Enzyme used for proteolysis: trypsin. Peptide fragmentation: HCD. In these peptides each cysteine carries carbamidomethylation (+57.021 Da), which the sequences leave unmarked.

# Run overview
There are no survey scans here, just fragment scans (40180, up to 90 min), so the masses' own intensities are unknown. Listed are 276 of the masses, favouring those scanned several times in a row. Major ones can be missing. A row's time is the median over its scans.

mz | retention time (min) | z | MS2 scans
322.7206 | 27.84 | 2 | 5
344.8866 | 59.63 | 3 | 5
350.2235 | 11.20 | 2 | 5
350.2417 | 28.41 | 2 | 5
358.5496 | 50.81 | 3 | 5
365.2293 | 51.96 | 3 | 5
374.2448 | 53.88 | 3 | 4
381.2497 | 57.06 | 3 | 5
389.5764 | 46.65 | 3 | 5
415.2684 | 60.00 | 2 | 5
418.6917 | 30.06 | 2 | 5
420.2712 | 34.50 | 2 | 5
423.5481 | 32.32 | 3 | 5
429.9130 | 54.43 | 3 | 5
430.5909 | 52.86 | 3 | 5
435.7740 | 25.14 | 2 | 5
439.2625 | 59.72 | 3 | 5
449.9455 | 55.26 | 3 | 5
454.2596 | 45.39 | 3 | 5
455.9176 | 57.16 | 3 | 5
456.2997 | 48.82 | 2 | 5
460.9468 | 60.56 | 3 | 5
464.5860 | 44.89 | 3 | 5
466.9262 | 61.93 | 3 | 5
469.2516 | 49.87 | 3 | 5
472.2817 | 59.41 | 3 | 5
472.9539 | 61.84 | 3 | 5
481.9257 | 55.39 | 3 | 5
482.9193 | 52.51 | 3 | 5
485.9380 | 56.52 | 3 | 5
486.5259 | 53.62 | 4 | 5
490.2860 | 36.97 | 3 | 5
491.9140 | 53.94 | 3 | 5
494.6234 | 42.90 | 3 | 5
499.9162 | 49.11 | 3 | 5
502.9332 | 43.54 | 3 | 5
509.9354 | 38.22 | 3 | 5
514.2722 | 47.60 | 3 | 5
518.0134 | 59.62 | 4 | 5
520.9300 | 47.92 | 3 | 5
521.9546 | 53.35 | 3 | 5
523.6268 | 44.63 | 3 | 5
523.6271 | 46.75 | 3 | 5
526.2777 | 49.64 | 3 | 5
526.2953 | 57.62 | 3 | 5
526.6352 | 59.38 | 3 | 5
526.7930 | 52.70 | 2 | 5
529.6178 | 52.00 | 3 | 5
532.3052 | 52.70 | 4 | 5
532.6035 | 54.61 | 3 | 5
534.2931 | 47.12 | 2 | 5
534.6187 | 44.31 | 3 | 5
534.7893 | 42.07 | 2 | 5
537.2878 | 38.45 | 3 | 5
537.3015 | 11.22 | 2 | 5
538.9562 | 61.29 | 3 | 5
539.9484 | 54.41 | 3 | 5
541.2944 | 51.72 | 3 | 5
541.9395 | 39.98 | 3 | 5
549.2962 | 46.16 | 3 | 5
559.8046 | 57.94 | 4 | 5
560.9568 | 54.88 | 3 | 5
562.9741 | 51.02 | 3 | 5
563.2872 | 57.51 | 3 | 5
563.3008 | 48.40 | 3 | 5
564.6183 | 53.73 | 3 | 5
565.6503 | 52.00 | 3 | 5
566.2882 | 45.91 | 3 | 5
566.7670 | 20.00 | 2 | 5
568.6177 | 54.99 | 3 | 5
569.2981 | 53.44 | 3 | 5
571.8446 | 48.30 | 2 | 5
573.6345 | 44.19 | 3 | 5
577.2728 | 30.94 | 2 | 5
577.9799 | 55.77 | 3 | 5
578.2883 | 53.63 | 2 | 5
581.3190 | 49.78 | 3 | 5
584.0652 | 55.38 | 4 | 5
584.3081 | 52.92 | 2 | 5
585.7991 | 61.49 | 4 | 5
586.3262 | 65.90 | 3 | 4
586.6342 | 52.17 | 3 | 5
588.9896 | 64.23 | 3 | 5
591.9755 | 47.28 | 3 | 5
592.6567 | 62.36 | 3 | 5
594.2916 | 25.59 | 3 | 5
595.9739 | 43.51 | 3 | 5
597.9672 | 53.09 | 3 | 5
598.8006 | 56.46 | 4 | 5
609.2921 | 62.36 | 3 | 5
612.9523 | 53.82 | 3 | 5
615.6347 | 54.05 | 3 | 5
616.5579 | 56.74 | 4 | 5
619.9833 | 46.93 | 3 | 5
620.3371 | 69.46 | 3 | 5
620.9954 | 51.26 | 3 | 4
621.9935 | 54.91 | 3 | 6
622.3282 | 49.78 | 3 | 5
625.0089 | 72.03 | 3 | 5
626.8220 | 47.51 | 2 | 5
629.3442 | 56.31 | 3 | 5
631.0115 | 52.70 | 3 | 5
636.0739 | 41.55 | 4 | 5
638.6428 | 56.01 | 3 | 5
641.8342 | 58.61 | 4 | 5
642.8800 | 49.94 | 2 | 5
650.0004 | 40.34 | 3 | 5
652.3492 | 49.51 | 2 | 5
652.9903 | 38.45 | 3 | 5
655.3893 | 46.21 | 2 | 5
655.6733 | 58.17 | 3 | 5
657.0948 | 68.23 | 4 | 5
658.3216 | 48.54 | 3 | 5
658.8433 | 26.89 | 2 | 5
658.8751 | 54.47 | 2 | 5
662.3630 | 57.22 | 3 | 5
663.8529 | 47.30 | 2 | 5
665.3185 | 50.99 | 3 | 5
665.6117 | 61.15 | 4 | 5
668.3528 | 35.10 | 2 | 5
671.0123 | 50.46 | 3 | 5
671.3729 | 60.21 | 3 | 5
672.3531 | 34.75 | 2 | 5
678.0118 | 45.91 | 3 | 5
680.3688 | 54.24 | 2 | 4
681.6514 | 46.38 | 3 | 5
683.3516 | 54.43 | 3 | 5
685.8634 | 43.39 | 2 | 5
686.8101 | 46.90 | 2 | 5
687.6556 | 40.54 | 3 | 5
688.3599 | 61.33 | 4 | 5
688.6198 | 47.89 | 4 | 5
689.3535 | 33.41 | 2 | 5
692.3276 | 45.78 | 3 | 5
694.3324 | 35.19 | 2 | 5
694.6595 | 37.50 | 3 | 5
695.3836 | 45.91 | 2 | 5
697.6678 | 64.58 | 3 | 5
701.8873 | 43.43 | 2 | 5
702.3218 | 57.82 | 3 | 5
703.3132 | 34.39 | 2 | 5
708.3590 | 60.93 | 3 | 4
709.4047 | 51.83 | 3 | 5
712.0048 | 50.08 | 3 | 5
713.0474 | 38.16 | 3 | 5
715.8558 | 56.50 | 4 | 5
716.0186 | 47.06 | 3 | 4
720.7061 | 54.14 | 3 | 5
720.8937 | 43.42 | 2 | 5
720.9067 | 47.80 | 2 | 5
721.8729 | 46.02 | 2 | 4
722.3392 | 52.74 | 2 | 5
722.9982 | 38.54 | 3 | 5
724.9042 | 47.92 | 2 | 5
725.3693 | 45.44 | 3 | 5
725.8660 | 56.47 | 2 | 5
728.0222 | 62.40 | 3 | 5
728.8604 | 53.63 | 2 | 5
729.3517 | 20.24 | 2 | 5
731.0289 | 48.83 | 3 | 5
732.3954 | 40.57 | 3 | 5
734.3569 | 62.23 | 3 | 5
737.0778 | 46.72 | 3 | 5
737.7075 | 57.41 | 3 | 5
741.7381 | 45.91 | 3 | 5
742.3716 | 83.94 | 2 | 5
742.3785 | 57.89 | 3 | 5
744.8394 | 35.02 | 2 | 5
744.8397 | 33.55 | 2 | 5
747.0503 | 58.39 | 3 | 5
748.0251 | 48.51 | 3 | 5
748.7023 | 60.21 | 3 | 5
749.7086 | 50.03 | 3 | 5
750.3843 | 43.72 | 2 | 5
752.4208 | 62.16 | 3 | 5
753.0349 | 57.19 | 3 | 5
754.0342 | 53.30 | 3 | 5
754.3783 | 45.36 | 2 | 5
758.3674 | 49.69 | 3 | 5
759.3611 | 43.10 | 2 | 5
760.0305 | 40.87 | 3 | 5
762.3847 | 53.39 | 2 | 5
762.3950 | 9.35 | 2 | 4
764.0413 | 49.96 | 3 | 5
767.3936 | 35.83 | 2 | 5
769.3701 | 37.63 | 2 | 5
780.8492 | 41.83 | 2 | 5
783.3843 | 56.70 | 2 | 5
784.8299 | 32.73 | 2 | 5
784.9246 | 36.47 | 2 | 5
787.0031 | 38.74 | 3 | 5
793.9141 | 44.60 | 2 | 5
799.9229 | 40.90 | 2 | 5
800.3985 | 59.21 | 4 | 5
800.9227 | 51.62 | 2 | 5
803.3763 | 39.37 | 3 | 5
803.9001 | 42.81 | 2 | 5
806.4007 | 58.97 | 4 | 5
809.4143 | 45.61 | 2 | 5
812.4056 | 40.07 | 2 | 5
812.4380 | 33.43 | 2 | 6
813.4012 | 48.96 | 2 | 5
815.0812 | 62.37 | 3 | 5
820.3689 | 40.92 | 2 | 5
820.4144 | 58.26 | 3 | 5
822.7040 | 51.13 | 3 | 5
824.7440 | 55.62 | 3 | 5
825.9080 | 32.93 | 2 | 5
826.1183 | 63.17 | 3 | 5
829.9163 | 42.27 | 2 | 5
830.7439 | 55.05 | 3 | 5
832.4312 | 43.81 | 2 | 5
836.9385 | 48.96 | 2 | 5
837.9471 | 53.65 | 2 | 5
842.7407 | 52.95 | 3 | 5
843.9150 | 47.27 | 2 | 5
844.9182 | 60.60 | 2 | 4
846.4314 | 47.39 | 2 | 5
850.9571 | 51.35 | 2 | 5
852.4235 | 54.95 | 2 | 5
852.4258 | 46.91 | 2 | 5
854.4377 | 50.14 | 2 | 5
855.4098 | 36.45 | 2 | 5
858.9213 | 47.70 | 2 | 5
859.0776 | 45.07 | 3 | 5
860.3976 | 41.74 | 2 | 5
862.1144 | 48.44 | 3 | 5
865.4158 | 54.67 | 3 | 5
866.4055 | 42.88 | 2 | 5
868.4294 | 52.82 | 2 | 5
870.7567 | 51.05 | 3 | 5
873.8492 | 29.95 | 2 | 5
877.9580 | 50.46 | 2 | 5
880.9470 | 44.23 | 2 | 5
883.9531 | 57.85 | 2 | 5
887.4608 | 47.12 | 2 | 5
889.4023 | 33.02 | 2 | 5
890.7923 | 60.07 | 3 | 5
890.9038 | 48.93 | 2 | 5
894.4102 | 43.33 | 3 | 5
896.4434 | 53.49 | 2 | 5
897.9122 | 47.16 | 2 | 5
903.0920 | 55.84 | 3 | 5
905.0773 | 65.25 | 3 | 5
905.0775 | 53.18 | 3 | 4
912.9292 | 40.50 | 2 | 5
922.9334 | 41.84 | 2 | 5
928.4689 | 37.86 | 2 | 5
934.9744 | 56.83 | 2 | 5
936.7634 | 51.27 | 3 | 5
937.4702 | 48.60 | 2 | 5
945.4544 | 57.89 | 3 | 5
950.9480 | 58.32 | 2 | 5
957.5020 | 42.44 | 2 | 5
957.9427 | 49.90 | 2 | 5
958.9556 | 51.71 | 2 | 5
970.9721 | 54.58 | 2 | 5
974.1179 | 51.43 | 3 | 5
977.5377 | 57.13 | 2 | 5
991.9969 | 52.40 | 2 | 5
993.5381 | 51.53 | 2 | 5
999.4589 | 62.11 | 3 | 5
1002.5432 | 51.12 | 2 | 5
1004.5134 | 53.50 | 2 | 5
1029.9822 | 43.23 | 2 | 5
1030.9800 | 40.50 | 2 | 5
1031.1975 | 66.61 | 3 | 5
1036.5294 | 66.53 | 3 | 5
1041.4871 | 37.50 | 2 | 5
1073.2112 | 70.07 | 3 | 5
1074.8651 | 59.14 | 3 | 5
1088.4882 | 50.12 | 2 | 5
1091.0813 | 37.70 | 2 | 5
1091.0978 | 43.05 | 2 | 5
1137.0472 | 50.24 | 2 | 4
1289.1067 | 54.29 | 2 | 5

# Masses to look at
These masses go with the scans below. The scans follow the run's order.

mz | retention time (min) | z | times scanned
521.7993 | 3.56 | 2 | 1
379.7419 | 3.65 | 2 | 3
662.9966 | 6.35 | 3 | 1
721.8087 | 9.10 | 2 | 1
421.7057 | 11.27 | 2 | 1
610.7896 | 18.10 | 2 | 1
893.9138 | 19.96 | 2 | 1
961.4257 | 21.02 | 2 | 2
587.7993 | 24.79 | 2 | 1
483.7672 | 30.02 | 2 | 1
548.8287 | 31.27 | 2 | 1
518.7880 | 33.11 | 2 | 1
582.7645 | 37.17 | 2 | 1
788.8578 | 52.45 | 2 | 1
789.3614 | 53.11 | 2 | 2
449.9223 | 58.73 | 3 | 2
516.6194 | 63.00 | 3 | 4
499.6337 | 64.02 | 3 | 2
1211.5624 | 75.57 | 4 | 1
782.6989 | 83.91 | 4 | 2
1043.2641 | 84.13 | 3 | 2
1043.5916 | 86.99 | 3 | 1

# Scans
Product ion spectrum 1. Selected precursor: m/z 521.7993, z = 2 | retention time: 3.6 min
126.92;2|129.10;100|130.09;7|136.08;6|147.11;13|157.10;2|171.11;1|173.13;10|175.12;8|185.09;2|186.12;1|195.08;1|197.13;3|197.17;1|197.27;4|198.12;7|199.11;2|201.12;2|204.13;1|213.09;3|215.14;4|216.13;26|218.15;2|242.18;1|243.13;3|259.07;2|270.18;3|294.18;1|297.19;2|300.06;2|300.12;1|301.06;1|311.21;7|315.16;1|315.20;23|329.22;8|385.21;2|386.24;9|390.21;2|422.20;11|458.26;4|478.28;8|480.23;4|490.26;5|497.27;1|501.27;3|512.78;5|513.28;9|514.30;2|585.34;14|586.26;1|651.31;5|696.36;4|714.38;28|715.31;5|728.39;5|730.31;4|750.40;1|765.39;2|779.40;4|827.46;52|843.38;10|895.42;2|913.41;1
Assignment: SKLEAQAPAK
Chance of being right: 99%
Identified fragments:
mz,ion
129.10,y1-H2O
130.09,y1-NH3
147.11,y1
198.12,b2-H2O
199.11,b2-NH3
201.12,y2-NH3
215.14,internal-LE-CO
216.13,b2
218.15,y2
242.18,internal-KL
243.13,internal-LE
297.19,y3-H2O
311.21,b3-H2O
315.20,y3
329.22,b3
386.24,y4
458.26,b4
478.28,y9^2
497.27,y5-NH3
513.28,precursor-NH3^2
514.30,y5
585.34,y6
714.38,y7
728.39,b7
827.46,y8

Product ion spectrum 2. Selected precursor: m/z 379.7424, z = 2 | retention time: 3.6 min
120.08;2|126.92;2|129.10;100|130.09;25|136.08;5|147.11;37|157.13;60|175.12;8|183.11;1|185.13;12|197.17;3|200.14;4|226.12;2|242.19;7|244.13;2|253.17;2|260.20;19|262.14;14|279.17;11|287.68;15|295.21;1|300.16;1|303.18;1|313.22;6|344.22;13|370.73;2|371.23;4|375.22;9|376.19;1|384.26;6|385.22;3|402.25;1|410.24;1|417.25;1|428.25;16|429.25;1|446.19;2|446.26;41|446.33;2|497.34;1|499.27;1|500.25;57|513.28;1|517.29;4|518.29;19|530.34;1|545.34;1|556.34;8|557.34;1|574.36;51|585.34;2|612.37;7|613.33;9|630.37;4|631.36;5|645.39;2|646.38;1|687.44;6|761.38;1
Assignment: ALKAIDK
Chance of being right: 85%
Identified fragments:
mz,ion
129.10,y1-H2O
130.09,y1-NH3
147.11,y1
157.13,a2
185.13,b2
200.14,internal-KA
242.19,internal-LK
244.13,y2-H2O
262.14,y2
279.17,y5-NH3^2
287.68,y5^2
295.21,b3-H2O
300.16,internal-AID
313.22,b3
344.22,y6^2
371.23,precursor-NH3^2
375.22,y3
384.26,b4
428.25,y4-H2O
446.26,y4
497.34,b5
556.34,y5-H2O
574.36,y5
612.37,b6
687.44,y6

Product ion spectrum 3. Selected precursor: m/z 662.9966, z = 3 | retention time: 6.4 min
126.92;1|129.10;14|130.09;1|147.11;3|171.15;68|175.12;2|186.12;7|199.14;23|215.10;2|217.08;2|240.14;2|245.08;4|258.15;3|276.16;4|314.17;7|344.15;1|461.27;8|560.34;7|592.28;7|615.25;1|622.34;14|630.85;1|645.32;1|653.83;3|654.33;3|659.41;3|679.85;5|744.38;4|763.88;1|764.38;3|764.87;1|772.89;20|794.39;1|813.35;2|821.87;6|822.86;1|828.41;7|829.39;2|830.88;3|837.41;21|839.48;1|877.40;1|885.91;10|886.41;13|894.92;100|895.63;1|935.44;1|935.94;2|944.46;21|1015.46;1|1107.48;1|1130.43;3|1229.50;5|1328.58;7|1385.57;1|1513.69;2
Assignment: VVDEGEDGRQNEVVGKEK
Chance of being right: 99%
Identified fragments:
mz,ion
129.10,y1-H2O
130.09,y1-NH3
147.11,y1
171.15,a2
186.12,internal-GK
199.14,b2
215.10,internal-VD
217.08,internal-DE-CO
245.08,internal-DE
258.15,y2-H2O
276.16,y2
314.17,b3
461.27,y4
560.34,y5
622.34,y11^2
659.41,y6
679.85,y12^2
744.38,y13^2
763.88,y14-H2O^2
764.38,y14-NH3^2
772.89,y14^2
828.41,y15-H2O^2
837.41,y15^2
885.91,y16-H2O^2
886.41,y16-NH3^2
894.92,y16^2
935.44,y17-H2O^2
935.94,y17-NH3^2
944.46,y17^2
1328.58,b12

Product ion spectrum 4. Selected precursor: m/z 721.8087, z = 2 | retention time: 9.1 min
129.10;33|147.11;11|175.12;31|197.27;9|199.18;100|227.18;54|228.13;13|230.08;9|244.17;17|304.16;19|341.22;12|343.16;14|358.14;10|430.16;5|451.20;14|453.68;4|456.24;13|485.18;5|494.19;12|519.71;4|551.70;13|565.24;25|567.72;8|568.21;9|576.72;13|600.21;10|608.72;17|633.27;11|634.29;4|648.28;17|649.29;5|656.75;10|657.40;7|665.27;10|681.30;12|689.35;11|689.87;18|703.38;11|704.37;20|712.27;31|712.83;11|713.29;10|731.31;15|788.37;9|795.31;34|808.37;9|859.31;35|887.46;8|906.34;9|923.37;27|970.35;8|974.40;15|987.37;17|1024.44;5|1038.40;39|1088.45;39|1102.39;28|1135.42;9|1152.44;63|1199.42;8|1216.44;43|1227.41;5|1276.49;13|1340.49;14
Assignment: ILNDQM[+31.9898]MNM[+15.9949]ER
Chance of being right: 55%
Also possible: ILNDQMM[+31.9898]NM[+15.9949]ER 35%
Identified fragments, taking the likeliest candidate:
mz,ion
175.12,y1
199.18,a2
227.18,b2
228.13,internal-LN
230.08,internal-ND
304.16,y2
341.22,b3
343.16,internal-LND
358.14,internal-NDQ
430.16,y6^2
451.20,y3
456.24,b4
485.18,y7-H2O^2
494.19,y7^2
519.71,y8-CH4SO^2
551.70,y8^2
565.24,y4
576.72,y9-CH4SO^2
600.21,y9-NH3^2
608.72,y9^2
633.27,y10-CH4SO^2
656.75,y10-NH3^2
665.27,y10^2
713.29,precursor-NH3^2
795.31,y6-CH4SO
859.31,y6
923.37,y7-CH4SO
970.35,y7-NH3
974.40,b8-H2O
987.37,y7
1038.40,y8-CH4SO
1102.39,y8
1152.44,y9-CH4SO
1199.42,y9-NH3
1216.44,y9

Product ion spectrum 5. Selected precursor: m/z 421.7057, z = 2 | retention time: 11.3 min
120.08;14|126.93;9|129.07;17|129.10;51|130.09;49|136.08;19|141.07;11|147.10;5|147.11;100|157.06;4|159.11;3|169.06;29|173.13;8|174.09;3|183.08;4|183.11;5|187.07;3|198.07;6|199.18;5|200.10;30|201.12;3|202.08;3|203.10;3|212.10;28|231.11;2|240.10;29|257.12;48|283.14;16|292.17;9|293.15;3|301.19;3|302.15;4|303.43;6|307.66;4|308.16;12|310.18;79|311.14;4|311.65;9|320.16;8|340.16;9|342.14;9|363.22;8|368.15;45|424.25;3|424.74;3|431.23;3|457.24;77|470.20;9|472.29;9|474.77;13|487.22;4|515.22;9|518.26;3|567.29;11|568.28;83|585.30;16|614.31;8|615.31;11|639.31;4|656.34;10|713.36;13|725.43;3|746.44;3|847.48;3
Assignment: EGAQFYK
Chance of being right: 95%
Identified fragments:
mz,ion
120.08,imm(F)
129.07,internal-GA
129.10,y1-H2O
130.09,y1-NH3
136.08,imm(Y)
147.11,y1
169.06,b2-H2O
187.07,b2
200.10,internal-AQ
240.10,b3-H2O
257.12,internal-GAQ
283.14,internal-FY-CO
292.17,y2-H2O
293.15,y4^2
310.18,y2
311.14,internal-FY
320.16,y5-NH3^2
368.15,b4-H2O
457.24,y3
515.22,b5-H2O
568.28,y4-NH3
585.30,y4
639.31,y5-NH3
656.34,y5
713.36,y6

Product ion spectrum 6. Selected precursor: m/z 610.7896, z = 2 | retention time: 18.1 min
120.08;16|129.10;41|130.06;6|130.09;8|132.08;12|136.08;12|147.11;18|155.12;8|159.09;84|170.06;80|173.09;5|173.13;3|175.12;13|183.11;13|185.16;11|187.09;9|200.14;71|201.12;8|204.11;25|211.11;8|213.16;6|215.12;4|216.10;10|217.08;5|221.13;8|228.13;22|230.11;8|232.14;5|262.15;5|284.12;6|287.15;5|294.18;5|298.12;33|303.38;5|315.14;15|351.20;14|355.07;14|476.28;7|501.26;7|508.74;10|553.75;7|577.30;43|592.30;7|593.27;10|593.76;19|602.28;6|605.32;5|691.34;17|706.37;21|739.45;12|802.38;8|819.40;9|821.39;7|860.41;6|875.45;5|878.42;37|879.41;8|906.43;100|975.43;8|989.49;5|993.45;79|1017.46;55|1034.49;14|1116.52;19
Assignment: WQSQNPEGFK
Chance of being right: 99%
Identified fragments:
mz,ion
120.08,imm(F)
129.10,y1-H2O
130.09,y1-NH3
147.11,y1
159.09,imm(W)
284.12,internal-PEG
287.15,a2
294.18,y2
298.12,b2-NH3
315.14,b2
351.20,y3
508.74,y9-H2O^2
577.30,y5
602.28,precursor-NH3^2
691.34,y6
802.38,y7-NH3
819.40,y7
906.43,y8
1017.46,y9-NH3
1034.49,y9

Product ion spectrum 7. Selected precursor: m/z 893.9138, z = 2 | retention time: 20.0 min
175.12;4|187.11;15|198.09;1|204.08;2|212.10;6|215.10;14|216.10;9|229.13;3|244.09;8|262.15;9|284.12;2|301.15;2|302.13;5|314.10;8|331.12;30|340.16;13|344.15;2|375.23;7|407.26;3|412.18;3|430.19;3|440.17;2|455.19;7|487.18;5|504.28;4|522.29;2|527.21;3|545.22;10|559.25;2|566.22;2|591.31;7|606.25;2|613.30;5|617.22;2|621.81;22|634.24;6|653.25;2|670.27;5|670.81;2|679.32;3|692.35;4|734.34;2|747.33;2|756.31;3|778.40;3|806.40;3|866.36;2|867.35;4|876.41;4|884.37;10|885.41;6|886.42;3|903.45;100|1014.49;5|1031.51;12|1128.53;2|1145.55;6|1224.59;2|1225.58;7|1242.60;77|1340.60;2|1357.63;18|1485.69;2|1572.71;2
Assignment: DVSQDPNQPNTSEISR
Chance of being right: 99%
Identified fragments:
mz,ion
175.12,y1
187.11,a2
198.09,internal-SQ-H2O
212.10,internal-PN
215.10,b2
216.10,internal-SQ
244.09,internal-QD
262.15,y2
284.12,b3-H2O
302.13,b3
331.12,internal-SQD
340.16,internal-PNQ
375.23,y3
412.18,b4-H2O
430.19,b4
455.19,internal-QDPN
504.28,y4
527.21,b5-H2O
545.22,b5
591.31,y5
613.30,y11-NH3^2
621.81,y11^2
670.81,y12-NH3^2
679.32,y12^2
692.35,y6
734.34,y13-H2O^2
756.31,b7
806.40,y7
866.36,b8-H2O
867.35,b8-NH3
884.37,b8
886.42,y8-NH3
903.45,y8
1014.49,y9-NH3
1031.51,y9
1128.53,y10-NH3
1145.55,y10
1224.59,y11-H2O
1225.58,y11-NH3
1242.60,y11
1340.60,y12-NH3
1357.63,y12
1485.69,y13
1572.71,y14

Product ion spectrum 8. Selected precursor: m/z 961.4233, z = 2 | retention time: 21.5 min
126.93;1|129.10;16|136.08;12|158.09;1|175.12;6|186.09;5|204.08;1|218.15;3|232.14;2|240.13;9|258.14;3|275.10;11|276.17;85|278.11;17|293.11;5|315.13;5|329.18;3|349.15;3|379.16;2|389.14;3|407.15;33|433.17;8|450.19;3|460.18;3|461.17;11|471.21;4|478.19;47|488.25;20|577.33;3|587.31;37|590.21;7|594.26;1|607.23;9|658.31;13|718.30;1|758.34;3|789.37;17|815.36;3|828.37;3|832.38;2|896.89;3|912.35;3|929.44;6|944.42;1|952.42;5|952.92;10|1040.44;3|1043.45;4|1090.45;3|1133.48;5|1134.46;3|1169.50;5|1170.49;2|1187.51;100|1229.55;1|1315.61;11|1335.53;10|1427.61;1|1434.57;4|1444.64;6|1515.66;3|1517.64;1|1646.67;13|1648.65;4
Assignment: [+42.0106]-SYNAEKPEGDSDVPDTR
Chance of being right: 99%
Identified fragments:
mz,ion
136.08,imm(Y)
158.09,y1-NH3
175.12,y1
186.09,internal-NA
240.13,internal-EK-H2O
258.14,internal-EK
275.10,b2-H2O
276.17,y2
278.11,internal-YN
293.11,b2
315.13,internal-NAE
329.18,internal-AEK
349.15,internal-YNA
379.16,a3
389.14,b3-H2O
407.15,b3
450.19,a4
460.18,b4-H2O
461.17,b4-NH3
471.21,y4-NH3
478.19,b4
488.25,y4
587.31,y5
590.21,b5-NH3
594.26,y11^2
607.23,b5
658.31,y12^2
718.30,b6-NH3
789.37,y7
815.36,y15^2
832.38,b7
896.89,y16^2
952.42,precursor-H2O^2
952.92,precursor-NH3^2
1133.48,b10
1169.50,y11-H2O
1170.49,y11-NH3
1187.51,y11
1315.61,y12
1335.53,b12
1427.61,y13-NH3
1444.64,y13
1646.67,b15

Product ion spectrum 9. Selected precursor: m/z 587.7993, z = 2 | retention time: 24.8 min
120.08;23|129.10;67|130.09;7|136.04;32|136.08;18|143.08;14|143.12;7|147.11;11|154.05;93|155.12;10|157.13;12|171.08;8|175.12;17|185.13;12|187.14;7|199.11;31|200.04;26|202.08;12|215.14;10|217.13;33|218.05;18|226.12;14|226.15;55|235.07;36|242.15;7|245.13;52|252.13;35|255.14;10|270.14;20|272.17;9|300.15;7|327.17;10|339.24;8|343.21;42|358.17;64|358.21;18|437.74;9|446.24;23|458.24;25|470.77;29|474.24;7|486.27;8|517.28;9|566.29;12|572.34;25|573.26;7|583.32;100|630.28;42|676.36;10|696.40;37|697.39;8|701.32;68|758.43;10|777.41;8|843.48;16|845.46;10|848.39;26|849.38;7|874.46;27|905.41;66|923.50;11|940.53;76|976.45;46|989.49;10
Assignment: SM[+15.9949]PFLPKPQN
Chance of being right: 99%
Identified fragments:
mz,ion
120.08,imm(F)
171.08,b2-CH4SO
235.07,b2
339.24,internal-LPK
358.17,y3
358.21,internal-PFL
470.77,y8^2
486.27,y4
566.29,y5-NH3
583.32,y5
696.40,y6
843.48,y7
923.50,y8-NH3
940.53,y8

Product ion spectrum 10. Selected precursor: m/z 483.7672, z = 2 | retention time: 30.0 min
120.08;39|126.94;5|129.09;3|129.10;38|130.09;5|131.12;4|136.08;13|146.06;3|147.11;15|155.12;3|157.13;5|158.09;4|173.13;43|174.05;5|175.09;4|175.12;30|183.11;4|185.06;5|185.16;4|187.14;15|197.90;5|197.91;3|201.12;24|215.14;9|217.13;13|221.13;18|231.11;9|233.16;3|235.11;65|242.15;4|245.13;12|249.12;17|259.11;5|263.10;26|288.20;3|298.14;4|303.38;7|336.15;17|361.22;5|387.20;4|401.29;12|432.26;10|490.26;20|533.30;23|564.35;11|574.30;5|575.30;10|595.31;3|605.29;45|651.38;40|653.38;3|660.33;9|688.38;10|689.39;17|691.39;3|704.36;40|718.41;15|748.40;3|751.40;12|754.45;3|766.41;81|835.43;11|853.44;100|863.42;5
Assignment: LSDSYLLR
Chance of being right: 99%
Identified fragments:
mz,ion
136.08,imm(Y)
158.09,y1-NH3
173.13,a2
175.12,y1
183.11,b2-H2O
201.12,b2
288.20,y2
298.14,b3-H2O
401.29,y3
564.35,y4
651.38,y5
748.40,y6-H2O
766.41,y6
835.43,y7-H2O
853.44,y7

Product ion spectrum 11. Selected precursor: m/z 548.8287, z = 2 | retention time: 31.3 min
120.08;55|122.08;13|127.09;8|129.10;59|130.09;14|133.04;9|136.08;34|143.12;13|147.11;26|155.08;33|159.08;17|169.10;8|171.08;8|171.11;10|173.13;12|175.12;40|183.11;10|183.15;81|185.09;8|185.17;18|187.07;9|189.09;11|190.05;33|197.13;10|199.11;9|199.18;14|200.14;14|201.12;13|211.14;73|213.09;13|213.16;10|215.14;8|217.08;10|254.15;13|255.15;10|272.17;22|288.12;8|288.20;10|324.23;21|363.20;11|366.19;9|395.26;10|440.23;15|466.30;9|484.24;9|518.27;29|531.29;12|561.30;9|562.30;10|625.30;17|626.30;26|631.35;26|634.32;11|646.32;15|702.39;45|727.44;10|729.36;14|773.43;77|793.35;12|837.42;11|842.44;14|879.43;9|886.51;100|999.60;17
Assignment: PLLAAISQQR
Chance of being right: 99%
Identified fragments:
mz,ion
173.13,internal-IS-CO
175.12,y1
183.11,internal-IS-H2O
183.15,a2
201.12,internal-IS
211.14,b2
324.23,b3
395.26,b4
466.30,b5
518.27,y4
631.35,y5
702.39,y6
773.43,y7
886.51,y8
999.60,y9

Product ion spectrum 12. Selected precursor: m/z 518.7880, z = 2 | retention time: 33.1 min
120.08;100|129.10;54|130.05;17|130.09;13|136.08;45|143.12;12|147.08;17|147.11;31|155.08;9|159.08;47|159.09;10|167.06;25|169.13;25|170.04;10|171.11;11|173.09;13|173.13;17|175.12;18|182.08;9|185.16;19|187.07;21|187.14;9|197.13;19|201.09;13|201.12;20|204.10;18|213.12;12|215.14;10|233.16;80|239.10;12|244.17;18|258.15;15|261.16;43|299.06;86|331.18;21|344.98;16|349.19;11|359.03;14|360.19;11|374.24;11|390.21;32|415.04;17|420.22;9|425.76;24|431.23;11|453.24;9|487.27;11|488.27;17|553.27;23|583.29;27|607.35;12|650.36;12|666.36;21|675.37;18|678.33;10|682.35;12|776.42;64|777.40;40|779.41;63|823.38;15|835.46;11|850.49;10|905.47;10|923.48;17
Assignment: LFTSDVLNK
Chance of being right: 99%
Identified fragments:
mz,ion
120.08,imm(F)
129.10,y1-H2O
130.09,y1-NH3
147.11,y1
233.16,a2
261.16,b2
374.24,y3
431.23,b4-H2O
453.24,y8-H2O^2
675.37,y6
776.42,b7
905.47,y8-H2O
923.48,y8

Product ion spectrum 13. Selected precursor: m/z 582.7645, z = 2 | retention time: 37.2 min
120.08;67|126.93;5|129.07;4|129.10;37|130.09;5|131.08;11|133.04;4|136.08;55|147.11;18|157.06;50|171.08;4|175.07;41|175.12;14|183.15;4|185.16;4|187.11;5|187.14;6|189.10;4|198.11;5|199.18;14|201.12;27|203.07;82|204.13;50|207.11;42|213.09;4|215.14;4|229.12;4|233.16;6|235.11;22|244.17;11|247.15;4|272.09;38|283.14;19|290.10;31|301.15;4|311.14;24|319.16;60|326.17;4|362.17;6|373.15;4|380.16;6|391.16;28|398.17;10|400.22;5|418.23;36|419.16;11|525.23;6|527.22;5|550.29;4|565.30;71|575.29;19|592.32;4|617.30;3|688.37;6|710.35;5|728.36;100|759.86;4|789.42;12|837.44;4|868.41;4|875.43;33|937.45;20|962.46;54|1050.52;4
Assignment: SDSFYFVDGK
Chance of being right: 99%
Identified fragments:
mz,ion
120.08,imm(F)
129.10,y1-H2O
130.09,y1-NH3
136.08,imm(Y)
147.11,y1
175.07,a2
187.11,y2-NH3
203.07,b2
204.13,y2
207.11,internal-SF-CO
235.11,internal-SF
247.15,internal-FV
272.09,b3-H2O
283.14,internal-FY-CO
290.10,b3
301.15,y3-H2O
311.14,internal-FY
319.16,y3
362.17,internal-FVD
380.16,internal-SFY-H2O
398.17,internal-SFY
400.22,y4-H2O
418.23,y4
419.16,b4-H2O
525.23,internal-YFVD
565.30,y5
710.35,y6-H2O
728.36,y6
875.43,y7
962.46,y8

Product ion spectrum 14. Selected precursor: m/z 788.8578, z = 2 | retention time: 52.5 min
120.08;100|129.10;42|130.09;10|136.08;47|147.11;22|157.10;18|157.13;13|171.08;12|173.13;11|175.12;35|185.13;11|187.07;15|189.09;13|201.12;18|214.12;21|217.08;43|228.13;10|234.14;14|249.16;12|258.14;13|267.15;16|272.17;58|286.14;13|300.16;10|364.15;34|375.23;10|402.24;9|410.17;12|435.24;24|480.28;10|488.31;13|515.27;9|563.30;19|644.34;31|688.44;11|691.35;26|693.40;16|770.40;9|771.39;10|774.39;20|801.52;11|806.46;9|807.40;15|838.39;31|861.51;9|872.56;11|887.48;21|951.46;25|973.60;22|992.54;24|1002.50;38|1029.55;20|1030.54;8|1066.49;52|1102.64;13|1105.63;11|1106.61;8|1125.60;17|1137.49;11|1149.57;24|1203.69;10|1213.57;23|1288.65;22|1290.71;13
Assignment: TDFFDLM[+15.9949]QQYPR
Chance of being right: 99%
Identified fragments:
mz,ion
120.08,imm(F)
136.08,imm(Y)
175.12,y1
189.09,a2
217.08,b2
272.17,y2
364.15,b3
410.17,internal-DFF
435.24,y3
563.30,y4
691.35,y5
774.39,y6-CH4SO
838.39,y6
951.46,y7
1002.50,y8-CH4SO
1066.49,y8
1149.57,y9-CH4SO
1213.57,y9

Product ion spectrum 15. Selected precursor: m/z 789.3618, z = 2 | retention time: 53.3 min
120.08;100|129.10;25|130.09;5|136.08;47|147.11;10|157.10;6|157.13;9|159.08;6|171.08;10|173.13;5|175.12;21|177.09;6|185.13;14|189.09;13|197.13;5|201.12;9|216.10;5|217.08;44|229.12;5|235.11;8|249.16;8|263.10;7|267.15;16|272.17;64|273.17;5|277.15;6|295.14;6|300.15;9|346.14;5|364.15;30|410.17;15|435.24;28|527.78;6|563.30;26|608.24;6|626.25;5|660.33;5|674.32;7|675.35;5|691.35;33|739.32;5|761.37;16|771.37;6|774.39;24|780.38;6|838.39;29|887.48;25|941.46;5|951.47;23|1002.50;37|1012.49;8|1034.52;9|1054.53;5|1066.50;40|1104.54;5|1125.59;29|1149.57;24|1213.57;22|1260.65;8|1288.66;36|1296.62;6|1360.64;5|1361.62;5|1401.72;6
Assignment: TDFFDLM[+15.9949]QQYPR isolated at M+1
Chance of being right: 99%
Identified fragments:
mz,ion
120.08,imm(F)
136.08,imm(Y)
175.12,y1
189.09,a2
201.12,internal-DL-CO
217.08,b2
229.12,internal-DL
235.11,internal-DF-CO
263.10,internal-DF
267.15,internal-FF-CO
272.17,y2
295.14,internal-FF
346.14,b3-H2O
364.15,b3
410.17,internal-DFF
435.24,y3
563.30,y4
608.24,b5-H2O
626.25,b5
674.32,y5-NH3
691.35,y5
774.39,y6-CH4SO
838.39,y6
887.48,y7-CH4SO
951.47,y7
1002.50,y8-CH4SO
1066.50,y8
1149.57,y9-CH4SO
1213.57,y9
1360.64,y10

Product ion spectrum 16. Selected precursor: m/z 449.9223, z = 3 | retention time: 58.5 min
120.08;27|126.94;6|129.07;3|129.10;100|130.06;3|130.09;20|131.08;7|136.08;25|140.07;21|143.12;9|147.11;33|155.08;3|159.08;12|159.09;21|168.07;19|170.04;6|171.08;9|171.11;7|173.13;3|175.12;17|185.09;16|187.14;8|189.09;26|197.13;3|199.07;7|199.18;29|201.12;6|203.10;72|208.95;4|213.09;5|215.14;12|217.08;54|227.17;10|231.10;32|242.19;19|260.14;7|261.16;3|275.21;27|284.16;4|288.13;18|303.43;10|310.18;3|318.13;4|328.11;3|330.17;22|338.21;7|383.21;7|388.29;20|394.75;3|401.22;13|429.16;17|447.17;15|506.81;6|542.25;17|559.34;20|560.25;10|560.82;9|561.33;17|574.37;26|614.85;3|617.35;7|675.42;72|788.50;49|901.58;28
Assignment: TESEIITWLKK
Chance of being right: 99%
Identified fragments:
mz,ion
129.10,y1-H2O
130.09,y1-NH3
147.11,y1
159.09,imm(W)
187.14,internal-IT-CO
189.09,internal-ES-CO
197.13,internal-IT-H2O
199.07,internal-ES-H2O
199.18,internal-II-CO
203.10,a2
213.09,b2-H2O
215.14,internal-IT
217.08,internal-ES
227.17,internal-II
231.10,b2
242.19,internal-LK
260.14,internal-TW-CO
275.21,y2
288.13,internal-TW
318.13,b3
330.17,internal-SEI
338.21,y5^2
383.21,internal-ITW-H2O
388.29,y3
394.75,y6^2
401.22,internal-ITW
429.16,b4-H2O
447.17,b4
506.81,y8-H2O^2
542.25,b5-H2O
559.34,y9^2
560.25,b5
574.37,y4
614.85,y10-H2O^2
675.42,y5
788.50,y6
901.58,y7

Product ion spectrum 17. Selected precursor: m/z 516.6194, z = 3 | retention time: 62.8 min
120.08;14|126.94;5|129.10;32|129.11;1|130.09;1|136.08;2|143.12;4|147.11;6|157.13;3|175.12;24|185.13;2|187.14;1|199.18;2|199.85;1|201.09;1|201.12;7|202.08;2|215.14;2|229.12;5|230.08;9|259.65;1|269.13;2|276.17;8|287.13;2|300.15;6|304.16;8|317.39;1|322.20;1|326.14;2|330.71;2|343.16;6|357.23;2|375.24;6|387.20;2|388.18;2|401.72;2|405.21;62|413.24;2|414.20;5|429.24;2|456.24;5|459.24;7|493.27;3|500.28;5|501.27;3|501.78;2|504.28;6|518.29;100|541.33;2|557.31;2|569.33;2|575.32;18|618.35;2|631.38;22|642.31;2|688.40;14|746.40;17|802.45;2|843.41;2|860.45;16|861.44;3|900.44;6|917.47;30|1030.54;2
Assignment: FKVEAINDLLTER
Chance of being right: 98%
Identified fragments:
mz,ion
120.08,imm(F)
129.11,imm(R)
157.13,internal-AI-CO
175.12,y1
185.13,internal-AI
187.14,internal-LT-CO
201.09,internal-EA
201.12,internal-VE-CO
202.08,internal-ND-CO
215.14,internal-LT
229.12,internal-VE
230.08,internal-ND
259.65,y4^2
276.17,b2
287.13,y2-NH3
300.15,internal-VEA
304.16,y2
343.16,internal-IND
357.23,b3-H2O
375.24,b3
387.20,y3-H2O
388.18,y3-NH3
401.72,b7^2
405.21,y3
414.20,internal-AIND
456.24,internal-INDL
459.24,b8^2
500.28,y4-H2O
501.27,y4-NH3
504.28,b4
518.29,y4
557.31,b5-H2O
575.32,b5
631.38,y5
688.40,b6
746.40,y6
802.45,b7
843.41,y7-NH3
860.45,y7
900.44,b8-NH3
917.47,b8
1030.54,b9

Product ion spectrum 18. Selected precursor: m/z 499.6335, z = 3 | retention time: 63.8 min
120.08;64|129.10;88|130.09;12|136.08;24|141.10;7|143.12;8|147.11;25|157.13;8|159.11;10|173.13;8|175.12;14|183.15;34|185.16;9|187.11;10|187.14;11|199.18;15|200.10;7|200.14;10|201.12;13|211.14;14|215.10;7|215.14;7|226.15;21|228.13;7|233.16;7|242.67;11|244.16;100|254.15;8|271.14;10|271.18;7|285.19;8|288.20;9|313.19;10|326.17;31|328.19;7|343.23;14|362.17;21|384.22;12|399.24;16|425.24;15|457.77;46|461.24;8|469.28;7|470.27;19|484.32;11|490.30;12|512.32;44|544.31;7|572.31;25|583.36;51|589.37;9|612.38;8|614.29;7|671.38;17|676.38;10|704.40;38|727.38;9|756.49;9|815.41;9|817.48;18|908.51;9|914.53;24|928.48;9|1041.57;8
Assignment: AKAGAIAPLDVFVPK
Chance of being right: 99%
Identified fragments:
mz,ion
120.08,imm(F)
129.10,y1-H2O
130.09,y1-NH3
147.11,y1
183.15,internal-PL-CO
187.11,internal-DV-CO
200.10,internal-AGA
200.14,b2
211.14,internal-PL
215.10,internal-DV
226.15,y2-H2O
244.16,y2
254.15,b3-NH3
271.18,b3
313.19,internal-AGAI
326.17,internal-PLD
328.19,b4
343.23,y3
362.17,internal-DVF
399.24,b5
425.24,internal-PLDV
457.77,y8^2
461.24,internal-DVFV
484.32,a6
490.30,y4
512.32,b6
572.31,internal-PLDVF
583.36,b7
589.37,y5
671.38,internal-PLDVFV
704.40,y6
817.48,y7
908.51,b10
914.53,y8

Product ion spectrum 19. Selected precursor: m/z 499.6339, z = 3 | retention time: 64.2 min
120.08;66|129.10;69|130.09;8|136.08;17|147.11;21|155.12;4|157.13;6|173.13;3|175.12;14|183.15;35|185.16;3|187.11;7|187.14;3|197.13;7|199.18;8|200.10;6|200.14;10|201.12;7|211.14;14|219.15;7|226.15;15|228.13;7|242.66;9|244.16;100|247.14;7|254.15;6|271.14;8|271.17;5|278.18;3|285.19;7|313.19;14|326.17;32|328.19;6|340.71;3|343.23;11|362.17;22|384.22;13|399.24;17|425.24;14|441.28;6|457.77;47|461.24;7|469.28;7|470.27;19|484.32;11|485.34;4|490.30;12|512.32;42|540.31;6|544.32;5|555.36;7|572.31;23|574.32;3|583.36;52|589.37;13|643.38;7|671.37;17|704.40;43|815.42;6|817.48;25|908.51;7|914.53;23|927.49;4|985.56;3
The same precursor as scan 18 and at about the same time. Recurring here: that scan's y2, y3, y4, y5, y6, y7, y8 and y8^2.
Assignment: AKAGAIAPLDVFVPK
Chance of being right: 99%
Identified fragments:
mz,ion
120.08,imm(F)
129.10,y1-H2O
130.09,y1-NH3
147.11,y1
183.15,internal-PL-CO
197.13,internal-VP
200.10,internal-AGA
200.14,b2
211.14,internal-PL
219.15,internal-VF-CO
226.15,y2-H2O
244.16,y2
247.14,internal-VF
254.15,b3-NH3
271.17,b3
313.19,internal-AGAI
326.17,internal-PLD
328.19,b4
340.71,b8^2
343.23,y3
362.17,internal-DVF
399.24,b5
425.24,internal-PLDV
457.77,y8^2
461.24,internal-DVFV
484.32,a6
490.30,y4
512.32,b6
555.36,a7
572.31,internal-PLDVF
583.36,b7
589.37,y5
671.37,internal-PLDVFV
704.40,y6
817.48,y7
908.51,b10
914.53,y8
985.56,y9

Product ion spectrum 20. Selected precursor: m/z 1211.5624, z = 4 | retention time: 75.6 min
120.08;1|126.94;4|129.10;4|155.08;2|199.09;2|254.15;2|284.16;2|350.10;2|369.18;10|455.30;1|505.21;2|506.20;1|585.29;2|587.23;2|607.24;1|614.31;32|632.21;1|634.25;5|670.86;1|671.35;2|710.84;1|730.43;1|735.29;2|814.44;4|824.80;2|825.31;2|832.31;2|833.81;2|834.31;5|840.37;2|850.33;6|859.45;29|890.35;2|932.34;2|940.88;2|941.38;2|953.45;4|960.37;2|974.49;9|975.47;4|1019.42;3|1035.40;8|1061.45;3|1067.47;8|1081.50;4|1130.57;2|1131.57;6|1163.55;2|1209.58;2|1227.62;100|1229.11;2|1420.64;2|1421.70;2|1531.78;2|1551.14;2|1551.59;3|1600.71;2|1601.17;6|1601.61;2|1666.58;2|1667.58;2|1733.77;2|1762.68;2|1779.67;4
Assignment: no confident match

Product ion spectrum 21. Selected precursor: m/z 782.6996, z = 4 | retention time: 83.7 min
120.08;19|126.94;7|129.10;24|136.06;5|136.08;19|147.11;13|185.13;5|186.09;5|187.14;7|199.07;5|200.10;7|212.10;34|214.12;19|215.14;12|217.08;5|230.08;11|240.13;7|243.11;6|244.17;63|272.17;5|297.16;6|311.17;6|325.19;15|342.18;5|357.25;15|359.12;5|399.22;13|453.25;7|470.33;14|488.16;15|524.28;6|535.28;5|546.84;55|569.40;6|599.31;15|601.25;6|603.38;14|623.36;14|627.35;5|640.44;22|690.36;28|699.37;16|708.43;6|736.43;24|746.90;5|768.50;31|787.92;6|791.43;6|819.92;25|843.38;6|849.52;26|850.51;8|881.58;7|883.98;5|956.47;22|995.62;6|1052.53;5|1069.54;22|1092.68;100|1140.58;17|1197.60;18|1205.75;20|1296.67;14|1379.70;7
Assignment: NDEELNKLLAGVTIAQGGVLPNIQAVLLPK
Chance of being right: 99%
Identified fragments:
mz,ion
129.10,y1-H2O
147.11,y1
185.13,internal-LA
186.09,internal-QG
187.14,internal-TI-CO
200.10,internal-AQ
212.10,internal-PN
214.12,internal-GGV
215.14,internal-TI
230.08,b2
243.11,internal-QGG
244.17,y2
325.19,internal-LPN
342.18,internal-QGGV
357.25,y3
359.12,b3
453.25,internal-PNIQ
470.33,y4
488.16,b4
524.28,internal-PNIQA
535.28,b9^2
546.84,y10^2
569.40,y5
599.31,b11^2
601.25,b5
603.38,y11^2
640.44,y6
690.36,b13-H2O^2
699.37,b13^2
746.90,b14-H2O^2
768.50,y7
791.43,b15^2
843.38,b7
881.58,y8
883.98,b17^2
956.47,b8
995.62,y9
1052.53,b9-NH3
1069.54,b9
1092.68,y10
1140.58,b10
1197.60,b11
1205.75,y11
1296.67,b12
1379.70,b13-H2O

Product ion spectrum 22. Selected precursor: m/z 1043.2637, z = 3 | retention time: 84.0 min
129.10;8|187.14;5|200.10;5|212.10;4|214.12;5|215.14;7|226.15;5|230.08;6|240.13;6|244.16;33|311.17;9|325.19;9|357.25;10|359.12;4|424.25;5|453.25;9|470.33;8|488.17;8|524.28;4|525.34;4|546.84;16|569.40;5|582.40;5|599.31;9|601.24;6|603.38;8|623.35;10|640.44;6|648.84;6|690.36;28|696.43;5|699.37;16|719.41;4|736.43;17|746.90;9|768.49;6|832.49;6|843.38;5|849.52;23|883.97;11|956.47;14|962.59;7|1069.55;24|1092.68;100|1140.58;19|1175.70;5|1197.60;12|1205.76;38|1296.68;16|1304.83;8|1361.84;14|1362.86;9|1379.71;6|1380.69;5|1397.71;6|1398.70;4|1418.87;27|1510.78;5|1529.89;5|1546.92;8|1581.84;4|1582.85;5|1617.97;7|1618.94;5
Same neutral mass as scan 21, in a different charge state and at about the same time. Shared peaks include that scan's y4, y5, y6, y7, y10, y10^2, y11 and y11^2.
Assignment: NDEELNKLLAGVTIAQGGVLPNIQAVLLPK
Chance of being right: 99%
Identified fragments:
mz,ion
129.10,y1-H2O
187.14,internal-TI-CO
200.10,internal-AQ
212.10,internal-PN
214.12,internal-GGV
215.14,internal-TI
226.15,y2-H2O
230.08,b2
244.16,y2
325.19,internal-LPN
357.25,y3
359.12,b3
424.25,internal-VLPN
453.25,internal-PNIQ
470.33,y4
488.17,b4
524.28,internal-PNIQA
546.84,y10^2
569.40,y5
599.31,b11^2
601.24,b5
603.38,y11^2
623.35,internal-PNIQAV
640.44,y6
648.84,b12^2
690.36,b13-H2O^2
699.37,b13^2
746.90,b14-H2O^2
768.49,y7
843.38,b7
883.97,b17^2
956.47,b8
1069.55,b9
1092.68,y10
1140.58,b10
1197.60,b11
1205.76,y11
1296.68,b12
1304.83,y12
1361.84,y13
1379.71,b13-H2O
1380.69,b13-NH3
1397.71,b13
1418.87,y14
1529.89,y15-NH3
1546.92,y15
1581.84,b15
1582.85,b15 M+1
1617.97,y16

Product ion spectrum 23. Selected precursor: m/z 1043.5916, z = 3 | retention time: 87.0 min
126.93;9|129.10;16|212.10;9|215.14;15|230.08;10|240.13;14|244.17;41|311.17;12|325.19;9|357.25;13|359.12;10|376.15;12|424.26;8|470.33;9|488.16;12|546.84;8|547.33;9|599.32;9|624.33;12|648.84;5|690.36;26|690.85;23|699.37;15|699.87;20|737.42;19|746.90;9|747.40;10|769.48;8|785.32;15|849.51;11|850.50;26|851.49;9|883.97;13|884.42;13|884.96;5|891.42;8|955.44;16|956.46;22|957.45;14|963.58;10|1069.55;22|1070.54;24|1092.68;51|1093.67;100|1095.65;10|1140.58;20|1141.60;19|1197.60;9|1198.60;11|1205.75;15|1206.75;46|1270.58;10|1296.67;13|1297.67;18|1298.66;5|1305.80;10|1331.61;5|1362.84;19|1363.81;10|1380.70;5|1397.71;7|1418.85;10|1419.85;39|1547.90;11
Relative to scan 21, this peptide measures about 0.98 Da heavier. Shared peaks include scan 21's b11, b11^2, b12, b13^2, b17^2, y2, y3 and y4. Moved by the same mass, divided by the ion's charge: that scan's y7 to 769.48, y10 to 1093.67, y10^2 to 547.33, y11 to 1206.75.
Assignment: NDEELNKLLAGVTIAQGGVLPNIQ[+0.9840]AVLLPK
Chance of being right: 80%
Also possible: NDEELNKLLAGVTIAQGGVLPN[+0.9840]IQAVLLPK 15%
Identified fragments, taking the likeliest candidate:
mz,ion
129.10,y1-H2O
212.10,internal-PN
215.14,internal-TI
230.08,b2
244.17,y2
325.19,internal-LPN
357.25,y3
359.12,b3
424.26,internal-VLPN
470.33,y4
488.16,b4
547.33,y10^2
599.32,b11^2
624.33,internal-PNIQ[+0.9840]AV
648.84,b12^2
690.36,b13-H2O^2
690.85,b13-NH3^2
699.37,b13^2
699.87,b13^2 M+1
746.90,b14-H2O^2
747.40,b14-NH3^2
769.48,y7
883.97,b17^2
956.46,b8
1069.55,b9
1093.67,y10
1140.58,b10
1197.60,b11
1198.60,b11 M+1
1206.75,y11
1296.67,b12
1297.67,b12 M+1
1305.80,y12
1362.84,y13
1380.70,b13-NH3
1397.71,b13
1419.85,y14
1547.90,y15

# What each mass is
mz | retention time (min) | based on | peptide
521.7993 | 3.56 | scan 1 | SKLEAQAPAK
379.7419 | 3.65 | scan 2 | ALKAIDK
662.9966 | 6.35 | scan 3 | VVDEGEDGRQNEVVGKEK
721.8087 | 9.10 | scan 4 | ILNDQM[+31.9898]MNM[+15.9949]ER (site uncertain)
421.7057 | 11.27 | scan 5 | EGAQFYK
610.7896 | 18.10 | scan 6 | WQSQNPEGFK
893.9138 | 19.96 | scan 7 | DVSQDPNQPNTSEISR
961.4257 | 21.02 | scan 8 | [+42.0106]-SYNAEKPEGDSDVPDTR
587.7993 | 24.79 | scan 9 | SM[+15.9949]PFLPKPQN
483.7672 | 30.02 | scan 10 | LSDSYLLR
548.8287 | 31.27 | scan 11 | PLLAAISQQR
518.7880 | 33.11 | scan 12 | LFTSDVLNK
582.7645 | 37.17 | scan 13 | SDSFYFVDGK
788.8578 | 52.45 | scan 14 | TDFFDLM[+15.9949]QQYPR
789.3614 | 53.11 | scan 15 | TDFFDLM[+15.9949]QQYPR isolated at M+1
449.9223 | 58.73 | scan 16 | TESEIITWLKK
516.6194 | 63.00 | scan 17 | FKVEAINDLLTER
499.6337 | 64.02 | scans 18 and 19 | AKAGAIAPLDVFVPK
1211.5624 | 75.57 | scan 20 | unknown
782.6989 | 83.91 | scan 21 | NDEELNKLLAGVTIAQGGVLPNIQAVLLPK
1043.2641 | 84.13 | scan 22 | NDEELNKLLAGVTIAQGGVLPNIQAVLLPK
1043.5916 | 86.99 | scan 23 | NDEELNKLLAGVTIAQGGVLPNIQ[+0.9840]AVLLPK (site uncertain)